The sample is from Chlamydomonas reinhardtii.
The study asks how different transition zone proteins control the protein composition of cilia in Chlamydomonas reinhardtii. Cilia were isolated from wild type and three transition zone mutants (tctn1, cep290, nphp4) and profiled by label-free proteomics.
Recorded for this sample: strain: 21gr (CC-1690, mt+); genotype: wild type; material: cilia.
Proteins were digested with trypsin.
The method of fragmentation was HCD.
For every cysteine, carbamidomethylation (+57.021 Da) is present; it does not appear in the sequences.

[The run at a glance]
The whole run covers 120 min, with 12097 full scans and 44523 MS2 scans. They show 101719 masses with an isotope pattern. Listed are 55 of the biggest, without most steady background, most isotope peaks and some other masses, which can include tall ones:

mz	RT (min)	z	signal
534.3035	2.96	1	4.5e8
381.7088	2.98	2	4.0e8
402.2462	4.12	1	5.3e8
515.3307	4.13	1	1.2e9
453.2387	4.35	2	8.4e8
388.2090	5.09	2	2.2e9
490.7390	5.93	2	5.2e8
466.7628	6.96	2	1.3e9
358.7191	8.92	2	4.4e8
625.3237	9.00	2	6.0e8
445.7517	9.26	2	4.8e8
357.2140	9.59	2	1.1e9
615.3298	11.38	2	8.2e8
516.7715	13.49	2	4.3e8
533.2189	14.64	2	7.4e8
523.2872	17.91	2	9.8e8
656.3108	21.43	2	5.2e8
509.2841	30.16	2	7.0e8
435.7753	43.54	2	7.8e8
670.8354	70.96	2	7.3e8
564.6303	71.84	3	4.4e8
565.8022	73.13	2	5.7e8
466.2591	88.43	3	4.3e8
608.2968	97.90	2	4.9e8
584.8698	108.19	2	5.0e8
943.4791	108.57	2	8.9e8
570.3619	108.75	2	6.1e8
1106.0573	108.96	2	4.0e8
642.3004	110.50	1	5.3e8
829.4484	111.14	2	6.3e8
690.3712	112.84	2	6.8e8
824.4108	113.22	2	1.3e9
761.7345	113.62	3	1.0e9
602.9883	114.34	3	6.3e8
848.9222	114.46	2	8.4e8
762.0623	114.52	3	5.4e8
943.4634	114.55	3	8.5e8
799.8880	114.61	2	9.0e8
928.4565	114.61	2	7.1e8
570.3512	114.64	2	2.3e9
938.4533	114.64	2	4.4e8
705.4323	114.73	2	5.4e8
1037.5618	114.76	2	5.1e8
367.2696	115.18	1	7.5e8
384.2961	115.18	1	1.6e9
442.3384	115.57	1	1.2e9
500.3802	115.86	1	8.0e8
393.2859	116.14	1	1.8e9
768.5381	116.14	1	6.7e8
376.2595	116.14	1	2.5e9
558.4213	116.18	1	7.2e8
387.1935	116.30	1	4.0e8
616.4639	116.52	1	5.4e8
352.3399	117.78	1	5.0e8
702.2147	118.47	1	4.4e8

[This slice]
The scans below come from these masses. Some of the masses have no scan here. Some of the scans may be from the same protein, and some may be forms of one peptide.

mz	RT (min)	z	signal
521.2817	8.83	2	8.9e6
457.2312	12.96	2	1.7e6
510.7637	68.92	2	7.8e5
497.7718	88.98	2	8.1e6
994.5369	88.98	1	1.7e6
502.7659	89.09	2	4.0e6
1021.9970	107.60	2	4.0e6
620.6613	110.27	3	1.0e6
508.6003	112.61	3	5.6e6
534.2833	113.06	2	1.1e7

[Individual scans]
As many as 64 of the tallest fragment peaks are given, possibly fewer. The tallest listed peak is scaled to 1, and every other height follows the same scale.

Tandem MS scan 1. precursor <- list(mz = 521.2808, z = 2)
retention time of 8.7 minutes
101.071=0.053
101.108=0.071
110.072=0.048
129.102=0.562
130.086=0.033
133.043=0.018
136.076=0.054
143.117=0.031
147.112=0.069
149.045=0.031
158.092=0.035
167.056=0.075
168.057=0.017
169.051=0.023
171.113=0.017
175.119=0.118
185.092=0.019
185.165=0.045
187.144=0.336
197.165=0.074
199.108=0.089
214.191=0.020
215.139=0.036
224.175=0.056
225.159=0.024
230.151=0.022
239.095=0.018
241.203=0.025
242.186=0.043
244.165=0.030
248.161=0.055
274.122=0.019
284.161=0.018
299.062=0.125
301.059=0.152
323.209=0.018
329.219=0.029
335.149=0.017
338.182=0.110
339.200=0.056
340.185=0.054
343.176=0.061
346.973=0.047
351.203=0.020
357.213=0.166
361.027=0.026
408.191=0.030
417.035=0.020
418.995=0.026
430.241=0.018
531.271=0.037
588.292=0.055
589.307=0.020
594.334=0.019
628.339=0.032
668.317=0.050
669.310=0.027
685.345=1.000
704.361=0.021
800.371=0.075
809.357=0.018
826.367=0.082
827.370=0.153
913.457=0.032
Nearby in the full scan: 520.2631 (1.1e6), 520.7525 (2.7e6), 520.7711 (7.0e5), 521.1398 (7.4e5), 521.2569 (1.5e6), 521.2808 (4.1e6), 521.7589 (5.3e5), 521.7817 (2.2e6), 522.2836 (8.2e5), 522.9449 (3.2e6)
Best match: KLDPGPVCR
Confidence in the match: very strong
Source protein: PAS domain-containing protein (CHLRE_08g362100v5, A0A2K3DGM5)
Annotated peaks: 101.108 -> a1; 133.043 -> imm C(cam); 158.092 -> y1-NH3; 175.119 -> y1; 214.191 -> a2; 224.175 -> b2-H2O; 225.159 -> b2-NH3; 242.186 -> b2; 329.219 -> a3; 335.149 -> y2; 339.200 -> b3-H2O; 340.185 -> b3-NH3; 343.176 -> y6++; 351.203 -> PGPV internal; 357.213 -> b3; 531.271 -> y4; 588.292 -> y5; 668.317 -> y6-NH3; 685.345 -> y6; 800.371 -> y7; 913.457 -> y8

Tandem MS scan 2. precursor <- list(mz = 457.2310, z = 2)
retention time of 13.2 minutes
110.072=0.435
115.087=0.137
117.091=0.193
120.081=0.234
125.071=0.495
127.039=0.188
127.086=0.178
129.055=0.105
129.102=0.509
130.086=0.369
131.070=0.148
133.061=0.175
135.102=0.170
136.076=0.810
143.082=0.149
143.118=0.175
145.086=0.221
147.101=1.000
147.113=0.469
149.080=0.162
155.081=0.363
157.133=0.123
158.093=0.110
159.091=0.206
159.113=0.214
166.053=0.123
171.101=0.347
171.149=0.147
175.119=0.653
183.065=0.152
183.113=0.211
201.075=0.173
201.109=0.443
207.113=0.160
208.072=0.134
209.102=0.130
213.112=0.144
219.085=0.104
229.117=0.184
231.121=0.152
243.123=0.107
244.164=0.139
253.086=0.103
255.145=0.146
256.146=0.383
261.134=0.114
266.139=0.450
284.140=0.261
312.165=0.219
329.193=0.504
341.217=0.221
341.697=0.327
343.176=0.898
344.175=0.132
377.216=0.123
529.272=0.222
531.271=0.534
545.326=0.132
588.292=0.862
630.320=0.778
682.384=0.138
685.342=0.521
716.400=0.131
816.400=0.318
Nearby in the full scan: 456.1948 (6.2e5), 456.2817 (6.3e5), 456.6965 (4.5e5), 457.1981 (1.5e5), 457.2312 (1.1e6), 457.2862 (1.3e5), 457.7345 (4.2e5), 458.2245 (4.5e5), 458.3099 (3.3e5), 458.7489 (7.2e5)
Compared with scan 1, this peptide measures about 128.10 Da lighter. Recurring here: scan 1's y1, y4, y5, y6 and y6++. Moved by the same mass: scan 1's b3 to 229.117 (b2 here).
Best match: LDPGPVCR
Confidence in the match: moderate
Could also be: PWTAEPGR, very weak
More than one sequence is compatible with the scan.
Source protein: PAS domain-containing protein (CHLRE_08g362100v5, A0A2K3DGM5), if the peptide is right
Annotated peaks, assuming the first: 158.093 -> y1-NH3; 175.119 -> y1; 229.117 -> b2; 266.139 -> y4++; 343.176 -> y6++; 531.271 -> y4; 588.292 -> y5; 685.342 -> y6

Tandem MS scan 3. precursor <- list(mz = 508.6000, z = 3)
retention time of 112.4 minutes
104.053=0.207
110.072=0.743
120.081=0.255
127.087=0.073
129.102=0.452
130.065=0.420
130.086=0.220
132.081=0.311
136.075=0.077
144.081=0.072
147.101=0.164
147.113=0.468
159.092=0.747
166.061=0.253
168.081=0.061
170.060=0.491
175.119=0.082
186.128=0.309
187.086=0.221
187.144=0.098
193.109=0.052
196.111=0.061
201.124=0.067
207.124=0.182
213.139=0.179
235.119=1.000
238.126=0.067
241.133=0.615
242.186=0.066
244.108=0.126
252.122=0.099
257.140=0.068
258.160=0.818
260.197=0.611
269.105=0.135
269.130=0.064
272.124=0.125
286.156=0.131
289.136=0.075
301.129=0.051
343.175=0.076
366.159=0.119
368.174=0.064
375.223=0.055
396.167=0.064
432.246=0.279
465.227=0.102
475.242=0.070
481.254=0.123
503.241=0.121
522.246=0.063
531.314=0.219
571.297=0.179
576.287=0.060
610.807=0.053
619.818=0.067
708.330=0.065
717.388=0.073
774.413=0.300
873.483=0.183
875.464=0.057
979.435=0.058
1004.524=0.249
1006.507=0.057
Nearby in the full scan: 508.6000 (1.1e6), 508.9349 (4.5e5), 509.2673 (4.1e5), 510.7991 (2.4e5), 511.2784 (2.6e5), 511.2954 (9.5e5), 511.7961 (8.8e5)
Best match: WVPHMVGWVGDLK
Confidence in the match: very strong
Source protein: PAS domain-containing protein (CHLRE_08g362100v5, A0A2K3DGM5)
Annotated peaks: 104.053 -> imm M; 110.072 -> imm H; 129.102 -> y1-H2O; 130.086 -> y1-NH3; 147.113 -> y1; 159.092 -> imm W; 207.124 -> PH-CO internal; 235.119 -> PH internal; 242.186 -> y2-H2O; 244.108 -> GW internal; 258.160 -> a2; 260.197 -> y2; 269.105 -> HM internal; 272.124 -> VGD internal; 286.156 -> b2; 343.175 -> VGW internal; 366.159 -> PHM internal; 368.174 -> HMV internal; 375.223 -> y3; 432.246 -> y4; 465.227 -> VPHM internal; 522.246 -> PHMVG internal; 531.314 -> y5; 571.297 -> y10++; 619.818 -> y11++; 708.330 -> PHMVGW internal; 717.388 -> y6; 774.413 -> y7; 873.483 -> y8; 1004.524 -> y9

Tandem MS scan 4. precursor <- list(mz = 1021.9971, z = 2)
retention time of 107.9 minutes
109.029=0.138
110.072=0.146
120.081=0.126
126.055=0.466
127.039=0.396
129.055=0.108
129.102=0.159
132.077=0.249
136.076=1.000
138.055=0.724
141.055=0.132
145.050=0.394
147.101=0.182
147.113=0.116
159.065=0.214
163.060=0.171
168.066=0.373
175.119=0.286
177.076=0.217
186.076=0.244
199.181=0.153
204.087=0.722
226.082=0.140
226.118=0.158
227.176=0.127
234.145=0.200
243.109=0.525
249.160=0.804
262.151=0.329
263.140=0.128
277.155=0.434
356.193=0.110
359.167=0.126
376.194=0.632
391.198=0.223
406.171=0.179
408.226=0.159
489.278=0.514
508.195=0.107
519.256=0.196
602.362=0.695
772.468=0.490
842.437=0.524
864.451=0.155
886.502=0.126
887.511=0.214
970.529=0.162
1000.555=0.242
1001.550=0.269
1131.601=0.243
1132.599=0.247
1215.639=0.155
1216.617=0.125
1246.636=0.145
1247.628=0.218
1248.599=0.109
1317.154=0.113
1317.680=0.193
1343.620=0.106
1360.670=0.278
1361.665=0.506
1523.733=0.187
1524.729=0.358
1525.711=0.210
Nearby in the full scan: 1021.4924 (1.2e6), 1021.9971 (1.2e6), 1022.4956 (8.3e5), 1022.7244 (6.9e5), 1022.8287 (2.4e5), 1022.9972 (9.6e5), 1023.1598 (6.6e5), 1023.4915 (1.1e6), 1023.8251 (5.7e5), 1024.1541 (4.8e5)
Best match: YLNQYNDMNNGILLNSR as its M+1 isotope
Confidence in the match: strong
Source protein: PAS domain-containing protein (CHLRE_08g362100v5, A0A2K3DGM5)
Annotated peaks: 136.076 -> imm Y; 175.119 -> y1; 249.160 -> a2; 262.151 -> y2; 277.155 -> b2; 356.193 -> LNQ internal; 359.167 -> y3-NH3; 376.194 -> y3; 391.198 -> b3; 406.171 -> NQY internal; 489.278 -> y4; 519.256 -> b4; 602.362 -> y5; 772.468 -> y7; 1000.555 -> y9; 1001.550 -> y9 isotope; 1131.601 -> y10; 1132.599 -> y10 isotope; 1360.670 -> y12; 1361.665 -> y12 isotope; 1523.733 -> y13; 1524.729 -> y13 isotope

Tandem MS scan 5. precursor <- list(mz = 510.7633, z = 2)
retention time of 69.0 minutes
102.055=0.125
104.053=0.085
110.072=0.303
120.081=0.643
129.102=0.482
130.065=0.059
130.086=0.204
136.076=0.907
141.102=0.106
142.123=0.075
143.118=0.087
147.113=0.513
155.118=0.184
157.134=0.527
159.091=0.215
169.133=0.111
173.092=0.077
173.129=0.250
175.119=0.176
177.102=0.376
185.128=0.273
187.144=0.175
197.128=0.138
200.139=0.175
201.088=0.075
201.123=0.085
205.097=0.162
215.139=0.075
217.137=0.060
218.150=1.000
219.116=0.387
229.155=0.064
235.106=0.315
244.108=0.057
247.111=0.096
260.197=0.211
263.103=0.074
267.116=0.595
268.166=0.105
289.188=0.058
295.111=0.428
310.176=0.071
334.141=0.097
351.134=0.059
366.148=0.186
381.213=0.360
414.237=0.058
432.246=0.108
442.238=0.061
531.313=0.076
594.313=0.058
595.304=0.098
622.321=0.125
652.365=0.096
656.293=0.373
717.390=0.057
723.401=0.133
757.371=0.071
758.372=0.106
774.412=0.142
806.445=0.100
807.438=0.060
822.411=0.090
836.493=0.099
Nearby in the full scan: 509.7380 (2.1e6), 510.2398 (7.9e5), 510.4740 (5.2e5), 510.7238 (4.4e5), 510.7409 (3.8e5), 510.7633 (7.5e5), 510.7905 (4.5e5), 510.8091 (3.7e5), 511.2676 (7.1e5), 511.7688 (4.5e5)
Compared with scan 3, the neutral mass is about 503.27 Da lighter. Recurring here: that scan's y1, y2, y4, y5, y6 and y7.
Best match: M[Oxidation]VGWVGDLK
Confidence in the match: strong
Source protein: PAS domain-containing protein (CHLRE_08g362100v5, A0A2K3DGM5)
Annotated peaks: 104.053 -> imm M; 129.102 -> y1-H2O; 130.086 -> y1-NH3; 147.113 -> y1; 159.091 -> imm W; 219.116 -> a2; 247.111 -> b2; 260.197 -> y2; 414.237 -> y4-H2O; 432.246 -> y4; 531.313 -> y5; 717.390 -> y6; 774.412 -> y7

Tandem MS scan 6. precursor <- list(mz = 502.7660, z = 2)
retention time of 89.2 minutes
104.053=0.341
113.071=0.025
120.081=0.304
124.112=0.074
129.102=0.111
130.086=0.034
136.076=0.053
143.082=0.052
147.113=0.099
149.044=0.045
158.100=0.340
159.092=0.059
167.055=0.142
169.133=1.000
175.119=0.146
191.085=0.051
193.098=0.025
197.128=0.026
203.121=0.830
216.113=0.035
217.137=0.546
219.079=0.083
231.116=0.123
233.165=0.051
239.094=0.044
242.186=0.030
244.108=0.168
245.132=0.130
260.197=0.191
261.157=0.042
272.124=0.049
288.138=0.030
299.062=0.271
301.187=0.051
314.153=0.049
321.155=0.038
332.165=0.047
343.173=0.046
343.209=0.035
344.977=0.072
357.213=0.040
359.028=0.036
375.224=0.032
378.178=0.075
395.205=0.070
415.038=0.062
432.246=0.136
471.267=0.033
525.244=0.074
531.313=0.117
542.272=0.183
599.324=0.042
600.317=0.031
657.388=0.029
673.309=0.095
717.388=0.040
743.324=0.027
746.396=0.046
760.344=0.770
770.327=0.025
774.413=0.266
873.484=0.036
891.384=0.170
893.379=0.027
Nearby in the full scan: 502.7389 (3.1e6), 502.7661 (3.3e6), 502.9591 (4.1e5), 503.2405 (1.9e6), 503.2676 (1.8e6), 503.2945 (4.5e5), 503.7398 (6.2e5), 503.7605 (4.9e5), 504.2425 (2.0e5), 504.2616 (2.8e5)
Relative to scan 5, the neutral mass is about 15.99 Da lighter. Shared peaks include scan 5's y1, y2, y4, y5, y6 and y7. Moved by the same mass: scan 5's b2 to 231.116.
Best match: MVGWVGDLK
Confidence in the match: very strong
Source protein: PAS domain-containing protein (CHLRE_08g362100v5, A0A2K3DGM5)
Annotated peaks: 104.053 -> imm M; 129.102 -> y1-H2O; 130.086 -> y1-NH3; 147.113 -> y1; 159.092 -> imm W; 203.121 -> a2; 231.116 -> b2; 242.186 -> y2-H2O; 260.197 -> y2; 272.124 -> VGD internal; 288.138 -> b3; 343.173 -> VGW internal; 357.213 -> y3-H2O; 375.224 -> y3; 432.246 -> y4; 531.313 -> y5; 717.388 -> y6; 774.413 -> y7; 873.484 -> y8

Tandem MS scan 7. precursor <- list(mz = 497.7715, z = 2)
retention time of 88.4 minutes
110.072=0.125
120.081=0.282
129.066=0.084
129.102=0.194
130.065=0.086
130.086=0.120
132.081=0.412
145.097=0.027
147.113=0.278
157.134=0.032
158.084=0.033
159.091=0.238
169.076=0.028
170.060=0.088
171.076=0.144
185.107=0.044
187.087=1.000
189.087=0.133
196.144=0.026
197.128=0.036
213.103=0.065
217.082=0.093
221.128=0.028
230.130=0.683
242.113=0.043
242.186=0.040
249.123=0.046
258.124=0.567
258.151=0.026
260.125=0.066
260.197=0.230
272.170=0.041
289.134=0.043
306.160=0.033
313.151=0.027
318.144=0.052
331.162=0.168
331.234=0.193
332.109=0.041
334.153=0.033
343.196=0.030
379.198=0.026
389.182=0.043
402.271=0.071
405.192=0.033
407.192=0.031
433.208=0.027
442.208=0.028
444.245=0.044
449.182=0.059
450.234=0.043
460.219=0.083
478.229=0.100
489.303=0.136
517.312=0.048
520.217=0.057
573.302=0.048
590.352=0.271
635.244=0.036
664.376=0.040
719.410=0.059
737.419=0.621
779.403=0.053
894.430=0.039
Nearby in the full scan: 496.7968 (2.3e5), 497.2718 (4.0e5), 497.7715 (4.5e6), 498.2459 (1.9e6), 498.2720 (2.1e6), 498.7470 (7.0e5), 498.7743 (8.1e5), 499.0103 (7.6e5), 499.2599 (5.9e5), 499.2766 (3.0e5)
Best match: AWFTSAALK
Confidence in the match: very strong
Source protein: PAS domain-containing protein (CHLRE_08g362100v5, A0A2K3DGM5)
Annotated peaks: 120.081 -> imm F; 129.102 -> y1-H2O; 130.086 -> y1-NH3; 147.113 -> y1; 159.091 -> imm W; 171.076 -> TS-H2O internal; 189.087 -> TS internal; 221.128 -> FT-CO internal; 230.130 -> a2; 242.113 -> TSA-H2O internal; 242.186 -> y2-H2O; 249.123 -> FT internal; 258.124 -> b2; 260.125 -> TSA internal; 260.197 -> y2; 306.160 -> WF-CO internal; 331.162 -> TSAA internal; 331.234 -> y3; 334.153 -> WF internal; 343.196 -> SAAL internal; 402.271 -> y4; 405.192 -> b3; 407.192 -> FTSA internal; 489.303 -> y5; 590.352 -> y6; 719.410 -> y7-H2O; 737.419 -> y7

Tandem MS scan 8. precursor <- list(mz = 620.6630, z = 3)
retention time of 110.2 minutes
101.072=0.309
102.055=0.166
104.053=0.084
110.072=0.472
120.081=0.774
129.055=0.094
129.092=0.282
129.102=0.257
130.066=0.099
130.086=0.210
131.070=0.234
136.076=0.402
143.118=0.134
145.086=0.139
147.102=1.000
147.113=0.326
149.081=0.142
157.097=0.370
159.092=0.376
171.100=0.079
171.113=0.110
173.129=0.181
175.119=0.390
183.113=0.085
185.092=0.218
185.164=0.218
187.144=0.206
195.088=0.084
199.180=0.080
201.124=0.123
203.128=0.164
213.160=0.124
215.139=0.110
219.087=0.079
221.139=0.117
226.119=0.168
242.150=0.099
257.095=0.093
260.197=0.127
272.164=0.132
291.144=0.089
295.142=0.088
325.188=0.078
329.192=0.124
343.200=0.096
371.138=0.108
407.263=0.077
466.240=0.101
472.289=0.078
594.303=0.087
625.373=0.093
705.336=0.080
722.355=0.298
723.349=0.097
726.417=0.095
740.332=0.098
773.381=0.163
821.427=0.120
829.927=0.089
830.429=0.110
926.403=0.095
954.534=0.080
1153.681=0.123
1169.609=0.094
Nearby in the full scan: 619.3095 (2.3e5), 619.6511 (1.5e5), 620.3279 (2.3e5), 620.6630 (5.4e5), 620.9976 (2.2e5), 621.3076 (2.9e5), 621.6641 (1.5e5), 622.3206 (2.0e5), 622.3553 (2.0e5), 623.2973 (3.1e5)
Best match: SPQALGHSGAEVTAFFIK
Confidence in the match: strong
Source protein: PAS domain-containing protein (CHLRE_08g362100v5, A0A2K3DGM5)
Annotated peaks: 101.072 -> imm Q; 102.055 -> imm E; 110.072 -> imm H; 120.081 -> imm F; 129.102 -> y1-H2O; 130.086 -> y1-NH3; 147.113 -> y1; 157.097 -> a2; 185.092 -> b2; 242.150 -> ALG internal; 260.197 -> y2; 295.142 -> b3-H2O; 407.263 -> y3; 625.373 -> y5; 726.417 -> y6; 829.927 -> y16-NH3++; 830.429 -> y16-NH3++ isotope; 954.534 -> y8; 1169.609 -> y11

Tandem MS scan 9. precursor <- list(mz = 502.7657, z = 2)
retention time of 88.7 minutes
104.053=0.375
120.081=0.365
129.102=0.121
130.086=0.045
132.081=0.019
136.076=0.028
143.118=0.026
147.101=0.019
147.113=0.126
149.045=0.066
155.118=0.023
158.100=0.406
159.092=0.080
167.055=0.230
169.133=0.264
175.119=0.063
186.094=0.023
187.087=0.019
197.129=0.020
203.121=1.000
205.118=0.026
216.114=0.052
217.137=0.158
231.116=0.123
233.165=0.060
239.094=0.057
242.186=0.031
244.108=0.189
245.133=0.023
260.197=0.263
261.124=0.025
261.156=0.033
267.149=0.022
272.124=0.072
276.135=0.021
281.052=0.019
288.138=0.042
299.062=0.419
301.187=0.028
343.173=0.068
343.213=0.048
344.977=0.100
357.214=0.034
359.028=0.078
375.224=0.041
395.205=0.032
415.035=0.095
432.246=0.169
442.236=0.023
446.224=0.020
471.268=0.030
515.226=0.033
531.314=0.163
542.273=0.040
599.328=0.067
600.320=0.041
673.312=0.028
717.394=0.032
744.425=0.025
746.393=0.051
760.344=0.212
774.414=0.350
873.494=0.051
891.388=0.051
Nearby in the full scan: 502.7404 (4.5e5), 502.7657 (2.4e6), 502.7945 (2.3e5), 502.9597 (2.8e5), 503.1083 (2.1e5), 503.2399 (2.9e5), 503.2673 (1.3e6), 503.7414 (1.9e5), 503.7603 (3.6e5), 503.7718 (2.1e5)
The same precursor as scan 6. Recurring here: that scan's b3, y1, y2, y3, y4, y5, y6 and y7.
Best match: MVGWVGDLK
Confidence in the match: very strong
Source protein: PAS domain-containing protein (CHLRE_08g362100v5, A0A2K3DGM5)
Annotated peaks: 104.053 -> imm M; 129.102 -> y1-H2O; 130.086 -> y1-NH3; 147.113 -> y1; 159.092 -> imm W; 203.121 -> a2; 216.114 -> GW-CO internal; 231.116 -> b2; 242.186 -> y2-H2O; 244.108 -> GW internal; 260.197 -> y2; 272.124 -> VGD internal; 288.138 -> b3; 343.173 -> VGW internal; 357.214 -> y3-H2O; 375.224 -> y3; 432.246 -> y4; 531.314 -> y5; 717.394 -> y6; 774.414 -> y7

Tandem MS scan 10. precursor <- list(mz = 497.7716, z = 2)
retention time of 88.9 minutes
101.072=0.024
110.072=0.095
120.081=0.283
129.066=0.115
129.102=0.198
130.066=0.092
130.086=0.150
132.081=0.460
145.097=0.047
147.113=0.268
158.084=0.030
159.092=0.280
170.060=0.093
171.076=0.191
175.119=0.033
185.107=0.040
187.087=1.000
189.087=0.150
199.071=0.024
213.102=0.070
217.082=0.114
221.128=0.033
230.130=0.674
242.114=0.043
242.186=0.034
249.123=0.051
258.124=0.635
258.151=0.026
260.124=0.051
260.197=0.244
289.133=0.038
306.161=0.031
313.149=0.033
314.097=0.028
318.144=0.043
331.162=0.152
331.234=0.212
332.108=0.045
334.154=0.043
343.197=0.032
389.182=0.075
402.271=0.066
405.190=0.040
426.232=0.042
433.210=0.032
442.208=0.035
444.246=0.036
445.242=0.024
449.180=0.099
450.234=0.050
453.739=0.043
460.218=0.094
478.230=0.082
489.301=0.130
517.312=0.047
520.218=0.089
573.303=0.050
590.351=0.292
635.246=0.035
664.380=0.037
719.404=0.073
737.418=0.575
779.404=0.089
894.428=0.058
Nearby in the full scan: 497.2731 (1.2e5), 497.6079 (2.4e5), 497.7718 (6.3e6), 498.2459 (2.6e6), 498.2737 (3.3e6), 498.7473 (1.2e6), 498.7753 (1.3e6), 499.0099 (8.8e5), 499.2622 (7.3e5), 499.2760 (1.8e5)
The same precursor as scan 7. The peaks in common include that scan's b3, y1, y2, y3, y4, y5, y6 and y7.
Best match: AWFTSAALK
Confidence in the match: very strong
Source protein: PAS domain-containing protein (CHLRE_08g362100v5, A0A2K3DGM5)
Annotated peaks: 120.081 -> imm F; 129.102 -> y1-H2O; 130.086 -> y1-NH3; 147.113 -> y1; 159.092 -> imm W; 171.076 -> TS-H2O internal; 189.087 -> TS internal; 221.128 -> FT-CO internal; 230.130 -> a2; 242.114 -> TSA-H2O internal; 242.186 -> y2-H2O; 249.123 -> FT internal; 258.124 -> b2; 260.124 -> TSA internal; 260.197 -> y2; 306.161 -> WF-CO internal; 331.162 -> TSAA internal; 331.234 -> y3; 334.154 -> WF internal; 343.197 -> SAAL internal; 402.271 -> y4; 405.190 -> b3; 453.739 -> y8-NH3++; 489.301 -> y5; 590.351 -> y6; 719.404 -> y7-H2O; 737.418 -> y7

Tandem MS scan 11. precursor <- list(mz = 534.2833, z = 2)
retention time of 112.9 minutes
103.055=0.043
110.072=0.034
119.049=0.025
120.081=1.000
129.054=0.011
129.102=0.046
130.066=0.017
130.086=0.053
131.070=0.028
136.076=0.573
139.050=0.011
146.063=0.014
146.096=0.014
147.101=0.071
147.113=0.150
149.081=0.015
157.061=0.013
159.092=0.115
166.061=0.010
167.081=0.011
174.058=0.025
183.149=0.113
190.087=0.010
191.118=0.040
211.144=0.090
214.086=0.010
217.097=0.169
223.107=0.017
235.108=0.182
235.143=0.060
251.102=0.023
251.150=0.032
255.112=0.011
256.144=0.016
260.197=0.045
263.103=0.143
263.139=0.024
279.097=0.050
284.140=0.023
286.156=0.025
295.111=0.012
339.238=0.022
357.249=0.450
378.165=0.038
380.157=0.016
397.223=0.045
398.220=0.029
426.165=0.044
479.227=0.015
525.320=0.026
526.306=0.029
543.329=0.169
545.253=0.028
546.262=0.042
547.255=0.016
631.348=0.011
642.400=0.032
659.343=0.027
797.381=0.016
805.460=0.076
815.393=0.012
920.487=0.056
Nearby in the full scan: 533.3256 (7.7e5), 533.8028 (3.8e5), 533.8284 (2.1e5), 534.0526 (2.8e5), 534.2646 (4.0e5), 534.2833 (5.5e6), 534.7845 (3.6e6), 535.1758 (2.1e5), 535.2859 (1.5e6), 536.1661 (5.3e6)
Best match: FDYVWPIK
Confidence in the match: very strong
Source protein: PAS domain-containing protein (CHLRE_08g362100v5, A0A2K3DGM5)
Annotated peaks: 120.081 -> imm F; 129.102 -> y1-H2O; 130.086 -> y1-NH3; 136.076 -> imm Y; 147.113 -> y1; 159.092 -> imm W; 183.149 -> PI-CO internal; 211.144 -> PI internal; 235.108 -> a2; 235.143 -> YV-CO internal; 251.102 -> DY-CO internal; 256.144 -> WP-CO internal; 260.197 -> y2; 263.103 -> b2; 263.139 -> YV internal; 279.097 -> DY internal; 284.140 -> WP internal; 286.156 -> VW internal; 339.238 -> y3-H2O; 357.249 -> y3; 378.165 -> DYV internal; 397.223 -> WPI internal; 426.165 -> b3; 525.320 -> y4-H2O; 526.306 -> y4-NH3; 543.329 -> y4; 642.400 -> y5; 805.460 -> y6; 920.487 -> y7

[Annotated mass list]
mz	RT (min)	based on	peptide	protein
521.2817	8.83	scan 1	KLDPGPVCR	PAS domain-containing protein (A0A2K3DGM5)
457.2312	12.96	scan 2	LDPGPVCR (uncertain)	PAS domain-containing protein (A0A2K3DGM5), if the peptide is right
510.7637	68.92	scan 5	M[Oxidation]VGWVGDLK	PAS domain-containing protein (A0A2K3DGM5)
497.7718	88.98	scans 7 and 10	AWFTSAALK	PAS domain-containing protein (A0A2K3DGM5)
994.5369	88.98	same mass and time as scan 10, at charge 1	AWFTSAALK	PAS domain-containing protein (A0A2K3DGM5)
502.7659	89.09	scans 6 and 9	MVGWVGDLK	PAS domain-containing protein (A0A2K3DGM5)
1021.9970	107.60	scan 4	YLNQYNDMNNGILLNSR as its M+1 isotope	PAS domain-containing protein (A0A2K3DGM5)
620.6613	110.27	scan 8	SPQALGHSGAEVTAFFIK	PAS domain-containing protein (A0A2K3DGM5)
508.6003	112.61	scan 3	WVPHMVGWVGDLK	PAS domain-containing protein (A0A2K3DGM5)
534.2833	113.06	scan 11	FDYVWPIK	PAS domain-containing protein (A0A2K3DGM5)

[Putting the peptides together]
- Scans 1, 3, 4, 5, 6, 7, 8, 9, 10 and 11: 7 peptides of PAS domain-containing protein (CHLRE_08g362100v5, A0A2K3DGM5). These scans cover residues 133-140, 228-245, 280-292, 347-355, 447-455 and 2074-2090 of its 2848 residues. Scan 2 may belong here too.